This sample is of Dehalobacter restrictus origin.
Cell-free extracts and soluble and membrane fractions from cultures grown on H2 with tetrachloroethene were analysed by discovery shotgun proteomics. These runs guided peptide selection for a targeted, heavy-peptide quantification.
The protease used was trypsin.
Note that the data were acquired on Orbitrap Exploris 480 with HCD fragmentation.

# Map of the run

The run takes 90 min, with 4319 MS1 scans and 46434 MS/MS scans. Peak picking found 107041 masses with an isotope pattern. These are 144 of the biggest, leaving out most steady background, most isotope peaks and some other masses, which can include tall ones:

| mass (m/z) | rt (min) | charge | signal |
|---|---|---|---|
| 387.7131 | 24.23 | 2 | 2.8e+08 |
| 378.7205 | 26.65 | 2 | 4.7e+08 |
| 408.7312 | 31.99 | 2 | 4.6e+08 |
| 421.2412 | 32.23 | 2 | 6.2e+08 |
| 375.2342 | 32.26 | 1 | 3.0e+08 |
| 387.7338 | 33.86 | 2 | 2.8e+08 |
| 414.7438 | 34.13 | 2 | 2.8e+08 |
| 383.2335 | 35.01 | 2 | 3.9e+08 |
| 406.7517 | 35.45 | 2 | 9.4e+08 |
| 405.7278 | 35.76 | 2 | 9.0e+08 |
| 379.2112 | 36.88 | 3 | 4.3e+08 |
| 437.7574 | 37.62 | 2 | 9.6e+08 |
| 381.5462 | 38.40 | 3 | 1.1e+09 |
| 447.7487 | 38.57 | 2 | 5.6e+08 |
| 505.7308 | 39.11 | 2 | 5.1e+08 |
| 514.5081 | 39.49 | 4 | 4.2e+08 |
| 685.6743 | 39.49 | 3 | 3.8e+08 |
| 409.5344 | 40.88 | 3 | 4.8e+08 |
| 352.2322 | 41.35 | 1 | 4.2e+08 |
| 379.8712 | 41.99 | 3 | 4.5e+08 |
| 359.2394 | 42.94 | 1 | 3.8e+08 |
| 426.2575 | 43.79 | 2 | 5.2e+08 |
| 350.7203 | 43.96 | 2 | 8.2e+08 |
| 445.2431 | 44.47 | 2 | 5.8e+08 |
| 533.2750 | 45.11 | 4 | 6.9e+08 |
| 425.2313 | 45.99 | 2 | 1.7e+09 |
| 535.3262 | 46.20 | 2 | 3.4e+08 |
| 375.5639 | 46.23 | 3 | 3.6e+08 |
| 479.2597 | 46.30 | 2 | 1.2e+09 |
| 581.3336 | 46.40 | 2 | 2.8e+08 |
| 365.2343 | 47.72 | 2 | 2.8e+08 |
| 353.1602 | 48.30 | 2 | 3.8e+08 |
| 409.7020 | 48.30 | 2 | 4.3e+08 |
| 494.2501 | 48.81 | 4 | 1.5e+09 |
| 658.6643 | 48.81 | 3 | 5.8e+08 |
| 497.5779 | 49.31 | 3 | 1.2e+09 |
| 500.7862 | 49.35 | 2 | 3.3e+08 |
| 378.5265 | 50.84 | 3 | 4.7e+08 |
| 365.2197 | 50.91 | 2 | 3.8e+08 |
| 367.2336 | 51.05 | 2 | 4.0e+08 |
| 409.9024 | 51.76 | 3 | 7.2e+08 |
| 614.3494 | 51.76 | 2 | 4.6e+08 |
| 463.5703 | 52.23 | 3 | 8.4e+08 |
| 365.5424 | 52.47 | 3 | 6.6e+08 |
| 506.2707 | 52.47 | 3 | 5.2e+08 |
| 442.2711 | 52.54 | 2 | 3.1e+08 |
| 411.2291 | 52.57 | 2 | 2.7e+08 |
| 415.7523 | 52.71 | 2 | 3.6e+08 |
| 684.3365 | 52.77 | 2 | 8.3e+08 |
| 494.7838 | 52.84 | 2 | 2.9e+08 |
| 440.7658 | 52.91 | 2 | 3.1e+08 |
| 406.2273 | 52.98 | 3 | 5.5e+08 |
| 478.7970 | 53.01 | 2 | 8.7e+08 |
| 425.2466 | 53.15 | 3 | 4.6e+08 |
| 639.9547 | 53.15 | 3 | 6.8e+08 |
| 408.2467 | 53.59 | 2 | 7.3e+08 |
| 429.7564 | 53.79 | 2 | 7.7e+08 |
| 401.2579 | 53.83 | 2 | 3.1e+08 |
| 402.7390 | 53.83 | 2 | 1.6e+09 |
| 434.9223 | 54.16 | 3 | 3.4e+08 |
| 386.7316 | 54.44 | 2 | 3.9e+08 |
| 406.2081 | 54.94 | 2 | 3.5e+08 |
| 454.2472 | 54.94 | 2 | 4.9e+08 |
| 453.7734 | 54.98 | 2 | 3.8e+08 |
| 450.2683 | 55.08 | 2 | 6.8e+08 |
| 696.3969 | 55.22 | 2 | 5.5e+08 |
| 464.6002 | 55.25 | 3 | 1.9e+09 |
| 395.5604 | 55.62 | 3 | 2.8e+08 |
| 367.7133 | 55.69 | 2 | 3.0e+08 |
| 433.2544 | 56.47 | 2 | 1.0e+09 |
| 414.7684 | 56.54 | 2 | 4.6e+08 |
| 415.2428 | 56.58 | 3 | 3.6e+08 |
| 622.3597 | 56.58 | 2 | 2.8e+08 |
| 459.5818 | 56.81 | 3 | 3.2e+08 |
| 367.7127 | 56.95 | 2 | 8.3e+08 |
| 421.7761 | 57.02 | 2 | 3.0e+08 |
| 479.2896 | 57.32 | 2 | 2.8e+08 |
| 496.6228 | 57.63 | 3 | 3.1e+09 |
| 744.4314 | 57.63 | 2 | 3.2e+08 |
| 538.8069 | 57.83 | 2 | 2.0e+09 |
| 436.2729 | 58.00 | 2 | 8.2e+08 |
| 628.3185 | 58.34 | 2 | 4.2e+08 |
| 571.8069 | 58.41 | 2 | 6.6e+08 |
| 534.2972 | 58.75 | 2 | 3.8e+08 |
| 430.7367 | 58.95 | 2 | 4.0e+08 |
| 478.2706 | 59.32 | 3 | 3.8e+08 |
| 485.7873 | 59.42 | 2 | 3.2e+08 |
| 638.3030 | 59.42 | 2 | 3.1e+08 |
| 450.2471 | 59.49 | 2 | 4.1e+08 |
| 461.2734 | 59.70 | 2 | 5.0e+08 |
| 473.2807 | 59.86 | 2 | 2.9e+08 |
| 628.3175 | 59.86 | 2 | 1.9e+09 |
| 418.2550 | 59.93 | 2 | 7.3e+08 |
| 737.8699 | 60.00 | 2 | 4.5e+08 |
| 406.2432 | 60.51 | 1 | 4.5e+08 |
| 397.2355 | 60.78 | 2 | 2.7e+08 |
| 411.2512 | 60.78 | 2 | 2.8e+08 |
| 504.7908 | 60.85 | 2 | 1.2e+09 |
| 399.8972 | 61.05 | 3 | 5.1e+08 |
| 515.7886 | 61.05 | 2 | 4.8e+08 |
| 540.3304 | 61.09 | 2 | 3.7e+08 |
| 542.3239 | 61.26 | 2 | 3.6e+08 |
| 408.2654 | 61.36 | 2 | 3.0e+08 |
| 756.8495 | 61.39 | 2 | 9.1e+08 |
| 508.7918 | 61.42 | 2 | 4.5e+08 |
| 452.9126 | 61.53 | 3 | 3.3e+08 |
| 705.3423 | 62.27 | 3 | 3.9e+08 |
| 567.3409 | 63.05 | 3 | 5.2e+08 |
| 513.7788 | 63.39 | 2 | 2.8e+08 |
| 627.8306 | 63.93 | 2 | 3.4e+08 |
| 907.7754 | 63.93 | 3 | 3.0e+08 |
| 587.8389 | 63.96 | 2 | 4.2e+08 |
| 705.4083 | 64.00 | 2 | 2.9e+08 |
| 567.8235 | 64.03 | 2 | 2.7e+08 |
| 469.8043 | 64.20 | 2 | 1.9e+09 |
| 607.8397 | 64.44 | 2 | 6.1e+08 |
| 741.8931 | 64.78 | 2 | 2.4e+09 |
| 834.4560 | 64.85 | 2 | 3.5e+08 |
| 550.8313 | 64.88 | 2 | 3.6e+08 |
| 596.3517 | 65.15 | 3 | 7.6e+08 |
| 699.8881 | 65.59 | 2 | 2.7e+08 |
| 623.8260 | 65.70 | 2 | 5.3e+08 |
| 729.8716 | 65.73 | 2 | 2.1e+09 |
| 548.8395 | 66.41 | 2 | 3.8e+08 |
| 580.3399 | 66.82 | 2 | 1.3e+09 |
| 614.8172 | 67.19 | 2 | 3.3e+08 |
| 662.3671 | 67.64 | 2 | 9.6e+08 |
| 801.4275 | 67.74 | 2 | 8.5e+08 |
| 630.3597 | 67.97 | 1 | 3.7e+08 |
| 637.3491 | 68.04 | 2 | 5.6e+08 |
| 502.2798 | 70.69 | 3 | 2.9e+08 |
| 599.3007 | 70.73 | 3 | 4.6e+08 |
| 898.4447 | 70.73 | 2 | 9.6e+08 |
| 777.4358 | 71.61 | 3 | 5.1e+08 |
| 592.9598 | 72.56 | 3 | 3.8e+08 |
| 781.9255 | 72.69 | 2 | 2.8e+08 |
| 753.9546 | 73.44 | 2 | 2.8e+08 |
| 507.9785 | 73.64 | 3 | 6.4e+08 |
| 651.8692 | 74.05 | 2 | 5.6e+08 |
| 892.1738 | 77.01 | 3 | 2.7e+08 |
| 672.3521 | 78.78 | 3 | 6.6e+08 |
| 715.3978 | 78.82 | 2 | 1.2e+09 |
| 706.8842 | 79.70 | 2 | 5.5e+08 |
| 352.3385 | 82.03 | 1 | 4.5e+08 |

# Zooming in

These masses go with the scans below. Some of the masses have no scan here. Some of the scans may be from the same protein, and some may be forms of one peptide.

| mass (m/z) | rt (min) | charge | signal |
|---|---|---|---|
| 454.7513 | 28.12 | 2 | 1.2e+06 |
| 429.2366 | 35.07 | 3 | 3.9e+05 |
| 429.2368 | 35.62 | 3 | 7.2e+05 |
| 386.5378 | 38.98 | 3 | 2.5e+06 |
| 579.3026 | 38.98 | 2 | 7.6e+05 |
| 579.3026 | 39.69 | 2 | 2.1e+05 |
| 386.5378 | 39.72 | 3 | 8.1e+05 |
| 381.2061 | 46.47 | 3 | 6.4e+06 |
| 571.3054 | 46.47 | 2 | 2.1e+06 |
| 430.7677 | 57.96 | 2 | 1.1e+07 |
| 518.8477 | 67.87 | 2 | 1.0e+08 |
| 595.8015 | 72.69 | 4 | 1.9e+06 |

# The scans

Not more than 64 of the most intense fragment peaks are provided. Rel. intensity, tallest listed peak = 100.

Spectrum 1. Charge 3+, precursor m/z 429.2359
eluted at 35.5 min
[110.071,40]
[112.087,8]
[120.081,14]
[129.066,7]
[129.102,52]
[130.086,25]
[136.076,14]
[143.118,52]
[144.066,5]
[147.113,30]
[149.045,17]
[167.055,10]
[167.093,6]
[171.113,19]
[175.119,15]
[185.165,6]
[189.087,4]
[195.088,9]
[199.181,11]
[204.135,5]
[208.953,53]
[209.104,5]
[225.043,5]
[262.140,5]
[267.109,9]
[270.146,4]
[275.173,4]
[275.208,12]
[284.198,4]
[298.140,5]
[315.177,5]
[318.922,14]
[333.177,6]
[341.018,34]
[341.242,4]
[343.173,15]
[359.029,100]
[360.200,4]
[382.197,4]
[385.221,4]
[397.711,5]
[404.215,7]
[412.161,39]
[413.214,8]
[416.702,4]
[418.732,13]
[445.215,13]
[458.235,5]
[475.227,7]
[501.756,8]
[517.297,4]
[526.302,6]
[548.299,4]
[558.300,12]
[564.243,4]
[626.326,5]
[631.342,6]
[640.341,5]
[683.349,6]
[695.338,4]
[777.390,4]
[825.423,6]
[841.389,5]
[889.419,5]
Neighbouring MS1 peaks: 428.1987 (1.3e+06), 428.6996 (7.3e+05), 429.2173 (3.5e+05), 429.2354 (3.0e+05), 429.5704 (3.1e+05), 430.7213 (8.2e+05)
Putative peptide: AVLLGHM(ox)SADKK [99%]
Source protein: 3-dehydroquinate synthase (aroB, A0A857DHU2)
Peak labels: y1 = 147.113; y2 = 275.208; y5 = 548.299; y6 = 695.338; y7 2+ = 416.702; y8 = 889.419; y8 2+ = 445.215; y9 2+ = 501.756; y10 2+ = 558.300; b2 = 171.113; b3 = 284.198; b8 = 825.423; b8 2+ = 413.214; y1-H2O = 129.102; y1-NH3 = 130.086; y6-CH4SO = 631.342; y10-CH4SO 2+ = 526.302; b8-H2O 2+ = 404.215; a2 = 143.118; immonium H = 110.071

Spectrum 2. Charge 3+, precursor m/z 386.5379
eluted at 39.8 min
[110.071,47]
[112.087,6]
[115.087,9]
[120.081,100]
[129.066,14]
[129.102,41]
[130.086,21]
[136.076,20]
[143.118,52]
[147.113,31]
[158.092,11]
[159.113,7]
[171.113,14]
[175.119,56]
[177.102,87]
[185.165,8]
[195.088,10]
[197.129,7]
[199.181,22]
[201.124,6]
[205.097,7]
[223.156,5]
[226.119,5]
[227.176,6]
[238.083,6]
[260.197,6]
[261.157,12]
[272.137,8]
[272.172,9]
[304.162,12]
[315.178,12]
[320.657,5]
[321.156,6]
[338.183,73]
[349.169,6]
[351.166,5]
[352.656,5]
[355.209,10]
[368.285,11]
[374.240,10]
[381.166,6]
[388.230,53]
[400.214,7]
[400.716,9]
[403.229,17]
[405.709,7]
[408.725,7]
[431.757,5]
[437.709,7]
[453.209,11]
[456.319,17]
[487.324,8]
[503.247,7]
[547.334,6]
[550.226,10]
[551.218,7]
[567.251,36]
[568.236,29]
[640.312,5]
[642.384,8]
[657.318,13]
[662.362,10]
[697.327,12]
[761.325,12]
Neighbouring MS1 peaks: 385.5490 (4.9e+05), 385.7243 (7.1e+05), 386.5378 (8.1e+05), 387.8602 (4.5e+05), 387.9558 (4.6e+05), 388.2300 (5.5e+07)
Against scan 1, this peptide measures about 128.09 Da lighter. Shared peaks include scan 1's b2 and y1. Shifted by that mass, divided by the ion's charge: scan 1's y7 2+ to 352.656 (y6 2+ here), y8 to 761.325 (y7 here), y8 2+ to 381.166 (y7 2+ here), y9 2+ to 437.709 (y8 2+ here).
Putative peptide: AVLLGHM(ox)SADK [99%]
Source protein: 3-dehydroquinate synthase (aroB, A0A857DHU2)
Peak labels: y1 = 147.113; y6 2+ = 352.656; y7 = 761.325; y7 2+ = 381.166; y8 2+ = 437.709; b2 = 171.113; y1-H2O = 129.102; y1-NH3 = 130.086; y5-CH4SO = 503.247; y6-CH4SO 2+ = 320.657; y7-CH4SO = 697.327; y7-CH4SO 2+ = 349.169; y8-CH4SO 2+ = 405.709; a2 = 143.118; immonium H = 110.071

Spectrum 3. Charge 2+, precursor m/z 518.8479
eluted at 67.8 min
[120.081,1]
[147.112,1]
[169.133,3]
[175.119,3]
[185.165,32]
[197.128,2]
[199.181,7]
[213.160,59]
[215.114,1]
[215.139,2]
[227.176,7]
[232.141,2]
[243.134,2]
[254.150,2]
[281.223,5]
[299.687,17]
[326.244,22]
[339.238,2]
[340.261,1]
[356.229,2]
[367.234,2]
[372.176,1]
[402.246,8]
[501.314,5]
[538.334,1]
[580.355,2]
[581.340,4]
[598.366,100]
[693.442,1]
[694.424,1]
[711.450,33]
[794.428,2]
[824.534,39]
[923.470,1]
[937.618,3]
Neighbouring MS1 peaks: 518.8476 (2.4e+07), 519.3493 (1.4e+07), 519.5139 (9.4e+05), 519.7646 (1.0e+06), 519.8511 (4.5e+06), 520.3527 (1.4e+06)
Putative peptide: VLILPVGIGR [99%]
Source protein: 3-dehydroquinate synthase (aroB, A0A857DHU2)
Peak labels: y1 = 175.119; y2 = 232.141; y4 = 402.246; y5 = 501.314; y6 = 598.366; y6 2+ = 299.687; y7 = 711.450; y7 2+ = 356.229; y8 = 824.534; y9 = 937.618; b2 = 213.160; b3 = 326.244; y2-NH3 = 215.114; y6-NH3 = 581.340; y7-NH3 = 694.424; a2 = 185.165; int PV-CO = 169.133; int PV = 197.128; int LI-CO = 199.181; int LI = 227.176; int PVG = 254.150; int LIL = 340.261; int LPVG = 367.234

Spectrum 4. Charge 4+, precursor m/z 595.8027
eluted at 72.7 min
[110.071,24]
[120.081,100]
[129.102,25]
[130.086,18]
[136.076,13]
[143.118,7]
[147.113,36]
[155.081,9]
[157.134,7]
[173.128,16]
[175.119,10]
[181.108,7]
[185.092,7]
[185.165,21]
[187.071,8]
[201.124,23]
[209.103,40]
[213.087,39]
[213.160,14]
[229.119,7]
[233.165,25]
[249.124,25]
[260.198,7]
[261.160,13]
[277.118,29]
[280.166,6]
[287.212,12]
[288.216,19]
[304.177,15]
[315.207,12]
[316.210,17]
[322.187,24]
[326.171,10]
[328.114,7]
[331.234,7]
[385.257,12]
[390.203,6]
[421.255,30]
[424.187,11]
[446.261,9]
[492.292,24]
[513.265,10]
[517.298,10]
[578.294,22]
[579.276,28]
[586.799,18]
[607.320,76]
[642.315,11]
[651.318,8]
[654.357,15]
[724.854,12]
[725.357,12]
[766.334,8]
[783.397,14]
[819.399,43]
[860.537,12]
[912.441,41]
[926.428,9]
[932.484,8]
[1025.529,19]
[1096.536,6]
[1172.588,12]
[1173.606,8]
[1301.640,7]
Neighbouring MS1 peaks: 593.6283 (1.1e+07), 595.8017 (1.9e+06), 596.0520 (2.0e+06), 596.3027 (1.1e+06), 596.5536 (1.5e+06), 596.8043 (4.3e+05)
Putative peptide: HALVADPDLFEFIEEHADAIK [99%]
Source protein: 3-dehydroquinate synthase (aroB, A0A857DHU2)
Peak labels: y1 = 147.113; y2 = 260.198; y3 = 331.234; y4 = 446.261; y5 = 517.298; y6 = 654.357; y7 = 783.397; y8 = 912.441; y9 = 1025.529; y9 2+ = 513.265; y10 = 1172.588; y10 2+ = 586.799; y11 = 1301.640; y11 2+ = 651.318; y12 2+ = 724.854; b2 = 209.103; b3 = 322.187; b4 = 421.255; b5 = 492.292; b6 = 607.320; b8 = 819.399; b9 = 932.484; y1-H2O = 129.102; y1-NH3 = 130.086; y11-H2O 2+ = 642.315; b3-H2O = 304.177; a2 = 181.108; int DP-CO = 185.092; int LV-CO = 185.165; int AD = 187.071; int DL-CO = 201.124; int DP = 213.087; int LV = 213.160; int DL = 229.119; int LF-CO = 233.165; int FE-CO = 249.124; int LF = 261.160; int FE = 277.118; int PDL = 326.171; int DPD = 328.114; int LFE = 390.203; int FEF = 424.187; immonium H = 110.071; immonium F = 120.081; y12 2+ iso1 = 725.357

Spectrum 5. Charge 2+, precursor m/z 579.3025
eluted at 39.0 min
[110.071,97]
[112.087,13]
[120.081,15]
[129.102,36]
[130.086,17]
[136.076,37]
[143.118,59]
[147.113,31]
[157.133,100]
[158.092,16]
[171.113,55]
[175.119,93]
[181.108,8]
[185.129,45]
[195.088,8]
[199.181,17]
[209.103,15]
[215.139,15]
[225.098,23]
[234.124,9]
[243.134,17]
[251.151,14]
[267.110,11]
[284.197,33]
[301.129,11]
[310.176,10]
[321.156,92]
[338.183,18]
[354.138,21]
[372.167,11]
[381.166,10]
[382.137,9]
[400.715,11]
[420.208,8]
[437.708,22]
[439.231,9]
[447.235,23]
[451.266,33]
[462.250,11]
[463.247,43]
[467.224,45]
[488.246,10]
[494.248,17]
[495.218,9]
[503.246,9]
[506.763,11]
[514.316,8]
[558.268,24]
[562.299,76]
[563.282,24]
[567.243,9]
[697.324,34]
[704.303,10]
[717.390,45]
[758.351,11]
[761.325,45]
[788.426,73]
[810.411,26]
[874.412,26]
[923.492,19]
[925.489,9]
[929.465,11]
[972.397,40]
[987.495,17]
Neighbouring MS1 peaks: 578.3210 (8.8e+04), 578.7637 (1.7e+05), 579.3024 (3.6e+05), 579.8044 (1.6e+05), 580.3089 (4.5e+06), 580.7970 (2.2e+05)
The same neutral mass as scan 2, in a different charge state. Shared peaks include scan 2's b2, y1, y7, y7 2+ and y8 2+.
Putative peptide: AVLLGHM(ox)SADK [99%]
Source protein: 3-dehydroquinate synthase (aroB, A0A857DHU2)
Peak labels: y1 = 147.113; y4 = 420.208; y5 = 567.243; y6 = 704.303; y7 = 761.325; y7 2+ = 381.166; y8 = 874.412; y8 2+ = 437.708; y9 = 987.495; y9 2+ = 494.248; b2 = 171.113; b3 = 284.197; y1-H2O = 129.102; y1-NH3 = 130.086; y5-CH4SO = 503.246; y7-CH4SO = 697.324; y8-CH4SO = 810.411; y9-CH4SO = 923.492; y9-CH4SO 2+ = 462.250; a2 = 143.118; immonium H = 110.071
Probably mixed in: FSHASNIVER, charge 2, m/z 580.30; its peaks: y1 = 175.119; b3 = 372.167; y6 = 717.390; y7 = 788.426; y8 = 925.489

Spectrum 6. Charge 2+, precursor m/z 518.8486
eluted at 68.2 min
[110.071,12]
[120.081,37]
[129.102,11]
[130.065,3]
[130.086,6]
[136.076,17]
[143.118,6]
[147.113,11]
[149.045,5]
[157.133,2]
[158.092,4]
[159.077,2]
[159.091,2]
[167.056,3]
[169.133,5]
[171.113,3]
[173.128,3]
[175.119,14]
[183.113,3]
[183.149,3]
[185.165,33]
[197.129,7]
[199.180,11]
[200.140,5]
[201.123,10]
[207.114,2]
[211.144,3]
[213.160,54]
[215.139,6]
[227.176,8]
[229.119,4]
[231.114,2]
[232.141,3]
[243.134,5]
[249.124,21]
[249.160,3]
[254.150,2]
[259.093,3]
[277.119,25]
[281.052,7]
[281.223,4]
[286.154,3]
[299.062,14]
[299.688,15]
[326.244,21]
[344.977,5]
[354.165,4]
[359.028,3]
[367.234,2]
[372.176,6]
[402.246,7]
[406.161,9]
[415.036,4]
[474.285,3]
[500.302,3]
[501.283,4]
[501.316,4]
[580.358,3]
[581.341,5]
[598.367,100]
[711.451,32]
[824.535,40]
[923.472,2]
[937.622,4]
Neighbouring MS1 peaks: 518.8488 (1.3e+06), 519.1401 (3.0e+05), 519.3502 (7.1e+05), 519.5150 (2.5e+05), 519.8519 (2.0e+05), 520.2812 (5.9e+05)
The same precursor as scan 3 and at about the same time. The peaks in common include scan 3's y2, y4, y5, y6, y6 2+, y7, y8 and y9.
Putative peptide: VLILPVGIGR [99%]
Source protein: 3-dehydroquinate synthase (aroB, A0A857DHU2)
Peak labels: y1 = 175.119; y2 = 232.141; y4 = 402.246; y5 = 501.316; y6 = 598.367; y6 2+ = 299.688; y7 = 711.451; y8 = 824.535; y9 = 937.622; b2 = 213.160; b3 = 326.244; y1-NH3 = 158.092; y6-NH3 = 581.341; a2 = 185.165; int GI-CO = 143.118; int PV-CO = 169.133; int GI = 171.113; int LP-CO = 183.149; int PV = 197.129; int LI-CO = 199.180; int LP = 211.144; int LI = 227.176; int PVG = 254.150; int LPVG = 367.234

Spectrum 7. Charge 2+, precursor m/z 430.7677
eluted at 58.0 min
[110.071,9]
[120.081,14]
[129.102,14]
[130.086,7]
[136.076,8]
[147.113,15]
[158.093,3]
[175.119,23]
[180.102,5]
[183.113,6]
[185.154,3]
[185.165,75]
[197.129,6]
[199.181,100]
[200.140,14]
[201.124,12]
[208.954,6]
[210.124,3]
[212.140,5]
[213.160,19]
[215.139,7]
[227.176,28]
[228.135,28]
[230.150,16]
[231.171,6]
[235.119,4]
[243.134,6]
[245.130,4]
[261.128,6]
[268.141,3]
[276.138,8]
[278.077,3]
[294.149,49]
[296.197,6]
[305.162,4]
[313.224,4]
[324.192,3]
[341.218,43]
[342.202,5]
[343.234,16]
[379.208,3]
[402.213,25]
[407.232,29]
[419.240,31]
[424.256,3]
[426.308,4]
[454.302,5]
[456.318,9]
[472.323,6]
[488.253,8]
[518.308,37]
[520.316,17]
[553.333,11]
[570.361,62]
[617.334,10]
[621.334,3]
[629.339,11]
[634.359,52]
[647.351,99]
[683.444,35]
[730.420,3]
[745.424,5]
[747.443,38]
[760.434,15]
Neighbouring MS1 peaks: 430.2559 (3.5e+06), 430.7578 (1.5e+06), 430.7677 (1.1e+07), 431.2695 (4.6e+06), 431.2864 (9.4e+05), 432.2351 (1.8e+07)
Putative peptide: ILNLLM(ox)K [99%]
Source protein: 3-dehydroquinate synthase (aroB, A0A857DHU2)
Peak labels: y1 = 147.113; y2 = 294.149; y3 = 407.232; y4 = 520.316; y5 = 634.359; y6 = 747.443; b2 = 227.176; b3 = 341.218; b4 = 454.302; y1-H2O = 129.102; y1-NH3 = 130.086; y2-CH4SO = 230.150; y2-H2O = 276.138; y3-CH4SO = 343.234; y4-CH4SO = 456.318; y5-CH4SO = 570.361; y5-NH3 = 617.334; y6-CH4SO = 683.444; y6-NH3 = 730.420; b3-NH3 = 324.192; a2 = 199.181; a3 = 313.224; a4 = 426.308; int NLLM(ox) = 488.253

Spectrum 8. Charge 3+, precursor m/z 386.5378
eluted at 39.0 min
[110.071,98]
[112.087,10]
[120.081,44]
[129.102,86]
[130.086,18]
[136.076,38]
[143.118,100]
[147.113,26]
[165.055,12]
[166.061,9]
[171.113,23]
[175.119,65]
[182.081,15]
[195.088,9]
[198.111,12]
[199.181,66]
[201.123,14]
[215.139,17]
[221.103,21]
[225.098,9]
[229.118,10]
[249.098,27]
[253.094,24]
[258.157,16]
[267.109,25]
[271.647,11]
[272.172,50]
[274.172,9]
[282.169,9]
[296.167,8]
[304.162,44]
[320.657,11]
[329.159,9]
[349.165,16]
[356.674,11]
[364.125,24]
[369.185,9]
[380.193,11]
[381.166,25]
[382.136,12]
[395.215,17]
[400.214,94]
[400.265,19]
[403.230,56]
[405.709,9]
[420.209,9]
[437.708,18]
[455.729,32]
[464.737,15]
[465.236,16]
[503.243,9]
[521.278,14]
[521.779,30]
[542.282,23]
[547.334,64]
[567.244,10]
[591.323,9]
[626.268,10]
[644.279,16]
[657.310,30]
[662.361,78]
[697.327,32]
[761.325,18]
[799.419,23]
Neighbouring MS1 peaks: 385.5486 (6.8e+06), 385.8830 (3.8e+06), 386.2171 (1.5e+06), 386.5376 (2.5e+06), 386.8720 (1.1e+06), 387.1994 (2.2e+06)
Same precursor as scan 2. Shared peaks include scan 2's b2, y1, y7, y7 2+ and y8 2+.
Putative peptide: AVLLGHM(ox)SADK [99%]
Source protein: 3-dehydroquinate synthase (aroB, A0A857DHU2)
Peak labels: y1 = 147.113; y4 = 420.209; y5 = 567.244; y7 = 761.325; y7 2+ = 381.166; y8 2+ = 437.708; b2 = 171.113; y1-H2O = 129.102; y1-NH3 = 130.086; y5-CH4SO = 503.243; y7-CH4SO = 697.327; y7-CH4SO 2+ = 349.165; y8-CH4SO 2+ = 405.709; a2 = 143.118; immonium H = 110.071
Probably mixed in: IIEHDFKPR, charge 3, m/z 385.55; its peaks: y1 = 175.119; y2 = 272.172; y3 = 400.265; y4 = 547.334; y5 = 662.361; y6 = 799.419

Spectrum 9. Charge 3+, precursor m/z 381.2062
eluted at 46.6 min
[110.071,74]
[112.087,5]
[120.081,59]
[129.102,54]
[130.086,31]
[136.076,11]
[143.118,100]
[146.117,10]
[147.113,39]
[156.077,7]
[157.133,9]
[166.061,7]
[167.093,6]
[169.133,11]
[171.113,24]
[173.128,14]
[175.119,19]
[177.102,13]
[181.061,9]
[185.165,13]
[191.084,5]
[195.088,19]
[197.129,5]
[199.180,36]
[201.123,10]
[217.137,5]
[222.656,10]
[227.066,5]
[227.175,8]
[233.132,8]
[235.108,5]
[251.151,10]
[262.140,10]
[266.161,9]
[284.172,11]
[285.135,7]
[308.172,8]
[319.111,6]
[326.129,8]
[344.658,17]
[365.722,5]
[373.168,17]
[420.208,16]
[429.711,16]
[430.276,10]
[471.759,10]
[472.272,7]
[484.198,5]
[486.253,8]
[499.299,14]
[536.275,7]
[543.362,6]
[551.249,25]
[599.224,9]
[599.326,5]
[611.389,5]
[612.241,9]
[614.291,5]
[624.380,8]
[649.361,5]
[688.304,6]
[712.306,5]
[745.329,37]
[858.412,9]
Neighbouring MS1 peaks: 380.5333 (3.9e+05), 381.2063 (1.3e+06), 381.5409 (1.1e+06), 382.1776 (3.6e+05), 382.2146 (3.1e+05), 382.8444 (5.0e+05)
Against scan 5, the neutral mass is about 15.99 Da lighter. The peaks in common include scan 5's b2, y1 and y4. Moved by the same mass, divided by the ion's charge: scan 5's y5 to 551.249, y6 to 688.304, y7 to 745.329, y7 2+ to 373.168, y8 to 858.412.
Putative peptide: AVLLGHMSADK [99%]
Source protein: 3-dehydroquinate synthase (aroB, A0A857DHU2)
Peak labels: y1 = 147.113; y2 = 262.140; y3 2+ = 167.093; y4 = 420.208; y5 = 551.249; y6 = 688.304; y6 2+ = 344.658; y7 = 745.329; y7 2+ = 373.168; y8 = 858.412; y8 2+ = 429.711; y9 2+ = 486.253; b2 = 171.113; y1-H2O = 129.102; y1-NH3 = 130.086; a2 = 143.118; int GH = 195.088; int LL-CO = 199.180; int LL = 227.175; int LGH = 308.172; int GHM = 326.129; immonium H = 110.071

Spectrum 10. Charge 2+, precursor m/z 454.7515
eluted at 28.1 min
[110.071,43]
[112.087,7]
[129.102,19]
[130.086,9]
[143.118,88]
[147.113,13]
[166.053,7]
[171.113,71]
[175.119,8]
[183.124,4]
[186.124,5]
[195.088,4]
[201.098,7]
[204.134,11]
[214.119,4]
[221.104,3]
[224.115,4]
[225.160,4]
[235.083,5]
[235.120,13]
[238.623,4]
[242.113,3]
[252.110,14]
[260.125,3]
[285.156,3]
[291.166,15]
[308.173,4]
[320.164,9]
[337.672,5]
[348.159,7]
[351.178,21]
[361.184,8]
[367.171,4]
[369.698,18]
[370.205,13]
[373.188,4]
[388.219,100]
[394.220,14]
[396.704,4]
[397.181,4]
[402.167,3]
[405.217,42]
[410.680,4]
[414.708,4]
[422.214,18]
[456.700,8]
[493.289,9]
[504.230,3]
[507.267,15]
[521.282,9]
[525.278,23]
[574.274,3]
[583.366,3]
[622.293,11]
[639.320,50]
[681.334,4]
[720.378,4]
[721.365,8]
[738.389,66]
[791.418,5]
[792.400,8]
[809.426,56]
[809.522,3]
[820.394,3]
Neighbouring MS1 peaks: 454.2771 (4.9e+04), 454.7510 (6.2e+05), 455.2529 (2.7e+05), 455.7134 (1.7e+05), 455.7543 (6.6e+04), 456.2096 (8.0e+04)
Putative peptide: VAVNHPSGK [99%]
Source protein: 3-dehydroquinate synthase (aroB, A0A857DHU2)
Peak labels: y1 = 147.113; y2 = 204.134; y3 = 291.166; y4 = 388.219; y5 = 525.278; y6 = 639.320; y6 2+ = 320.164; y7 = 738.389; y7 2+ = 369.698; y8 = 809.426; y8 2+ = 405.217; b2 = 171.113; b5 = 521.282; y1-H2O = 129.102; y1-NH3 = 130.086; y2-H2O = 186.124; y4-H2O = 370.205; y5-H2O = 507.267; y6-NH3 = 622.293; y7-H2O = 720.378; y7-NH3 = 721.365; y7-NH3 2+ = 361.184; y8-H2O = 791.418; y8-NH3 = 792.400; y8-NH3 2+ = 396.704; b8-NH3 2+ = 373.188; a2 = 143.118; a5 = 493.289; int VN = 214.119; int NH-CO = 224.115; int HP = 235.120; int PSG = 242.113; int NH = 252.110; int AVN = 285.156; int VNH = 351.178; int AVNH = 422.214; immonium H = 110.071

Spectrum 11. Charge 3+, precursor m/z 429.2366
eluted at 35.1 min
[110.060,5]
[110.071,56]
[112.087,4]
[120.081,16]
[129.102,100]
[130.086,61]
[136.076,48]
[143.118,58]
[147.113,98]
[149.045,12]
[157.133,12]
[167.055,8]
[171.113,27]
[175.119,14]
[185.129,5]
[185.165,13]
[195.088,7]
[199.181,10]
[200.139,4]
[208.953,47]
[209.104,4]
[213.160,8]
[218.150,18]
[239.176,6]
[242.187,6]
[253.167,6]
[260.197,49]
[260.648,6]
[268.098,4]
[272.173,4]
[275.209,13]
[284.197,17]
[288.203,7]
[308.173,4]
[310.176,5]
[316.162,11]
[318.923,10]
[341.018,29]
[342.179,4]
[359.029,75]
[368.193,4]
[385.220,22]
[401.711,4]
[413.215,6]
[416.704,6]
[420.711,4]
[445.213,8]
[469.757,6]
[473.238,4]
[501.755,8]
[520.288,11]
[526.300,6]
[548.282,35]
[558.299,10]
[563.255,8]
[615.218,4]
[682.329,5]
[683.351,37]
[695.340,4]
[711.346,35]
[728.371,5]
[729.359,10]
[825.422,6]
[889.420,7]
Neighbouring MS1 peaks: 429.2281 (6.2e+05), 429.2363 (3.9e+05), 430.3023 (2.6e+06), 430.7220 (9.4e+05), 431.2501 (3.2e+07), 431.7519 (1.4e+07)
The same precursor as scan 1 and at about the same time. Recurring here: that scan's y1, y2, y6, y7 2+, y8, y8 2+, y9 2+ and y10 2+.
Putative peptide: AVLLGHM(ox)SADKK [99%]
Source protein: 3-dehydroquinate synthase (aroB, A0A857DHU2)
Peak labels: y1 = 147.113; y2 = 275.209; y6 = 695.340; y7 2+ = 416.704; y8 = 889.420; y8 2+ = 445.213; y9 2+ = 501.755; y10 2+ = 558.299; b2 = 171.113; b3 = 284.197; b8 = 825.422; b8 2+ = 413.215; y1-H2O = 129.102; y1-NH3 = 130.086; y9-CH4SO 2+ = 469.757; y10-CH4SO 2+ = 526.300; a2 = 143.118; int LGH = 308.173; immonium H = 110.071

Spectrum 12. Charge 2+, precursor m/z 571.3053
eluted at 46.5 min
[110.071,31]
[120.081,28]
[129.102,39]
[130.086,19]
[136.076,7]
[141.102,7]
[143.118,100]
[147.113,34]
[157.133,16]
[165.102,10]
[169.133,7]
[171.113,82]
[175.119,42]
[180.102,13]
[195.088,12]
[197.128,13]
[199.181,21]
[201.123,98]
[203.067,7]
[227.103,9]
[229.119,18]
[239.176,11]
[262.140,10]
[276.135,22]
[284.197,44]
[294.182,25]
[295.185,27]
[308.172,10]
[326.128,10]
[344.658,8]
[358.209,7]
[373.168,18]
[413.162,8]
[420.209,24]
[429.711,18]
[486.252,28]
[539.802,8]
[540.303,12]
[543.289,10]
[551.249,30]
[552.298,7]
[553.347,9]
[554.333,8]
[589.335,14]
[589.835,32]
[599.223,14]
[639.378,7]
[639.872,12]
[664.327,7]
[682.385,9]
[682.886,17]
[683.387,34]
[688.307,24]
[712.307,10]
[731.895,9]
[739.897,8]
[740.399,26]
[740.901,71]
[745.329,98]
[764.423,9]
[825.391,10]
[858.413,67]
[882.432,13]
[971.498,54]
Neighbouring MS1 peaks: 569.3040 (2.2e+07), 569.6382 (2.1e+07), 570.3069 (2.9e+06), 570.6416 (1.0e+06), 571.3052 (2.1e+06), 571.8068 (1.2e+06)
Same neutral mass as scan 9, at another charge and at about the same time. Shared peaks include that scan's y5, y6, y6 2+, y7, y7 2+, y8, y8 2+ and y9 2+.
Putative peptide: AVLLGHMSADK [99%]
Source protein: 3-dehydroquinate synthase (aroB, A0A857DHU2)
Peak labels: y1 = 147.113; y2 = 262.140; y4 = 420.209; y5 = 551.249; y6 = 688.307; y6 2+ = 344.658; y7 = 745.329; y7 2+ = 373.168; y8 = 858.413; y8 2+ = 429.711; y9 = 971.498; y9 2+ = 486.252; b2 = 171.113; b3 = 284.197; y1-H2O = 129.102; y1-NH3 = 130.086; a2 = 143.118; int GH = 195.088; int LGH = 308.172; int GHM = 326.128; int GHMS = 413.162; immonium H = 110.071

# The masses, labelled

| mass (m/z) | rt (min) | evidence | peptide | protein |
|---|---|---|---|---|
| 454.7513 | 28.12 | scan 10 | VAVNHPSGK | aroB |
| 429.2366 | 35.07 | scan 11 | AVLLGHM(ox)SADKK | aroB |
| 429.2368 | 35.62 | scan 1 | AVLLGHM(ox)SADKK | aroB |
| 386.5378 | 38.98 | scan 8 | AVLLGHM(ox)SADK | aroB |
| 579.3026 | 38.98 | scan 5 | AVLLGHM(ox)SADK | aroB |
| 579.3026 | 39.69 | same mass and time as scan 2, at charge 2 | AVLLGHM(ox)SADK | aroB |
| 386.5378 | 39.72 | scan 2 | AVLLGHM(ox)SADK | aroB |
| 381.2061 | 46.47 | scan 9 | AVLLGHMSADK | aroB |
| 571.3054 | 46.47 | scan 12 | AVLLGHMSADK | aroB |
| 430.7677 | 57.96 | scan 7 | ILNLLM(ox)K | aroB |
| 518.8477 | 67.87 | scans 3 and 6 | VLILPVGIGR | aroB |
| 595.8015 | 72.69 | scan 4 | HALVADPDLFEFIEEHADAIK | aroB |

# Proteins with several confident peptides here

- Scans 1, 2, 3, 4, 5, 6, 7, 8, 9, 10, 11 and 12: 6 peptides of 3-dehydroquinate synthase (aroB, A0A857DHU2). These scans cover residues 142-150, 187-207, 292-298, 311-322 and 329-338 of its 359 residues.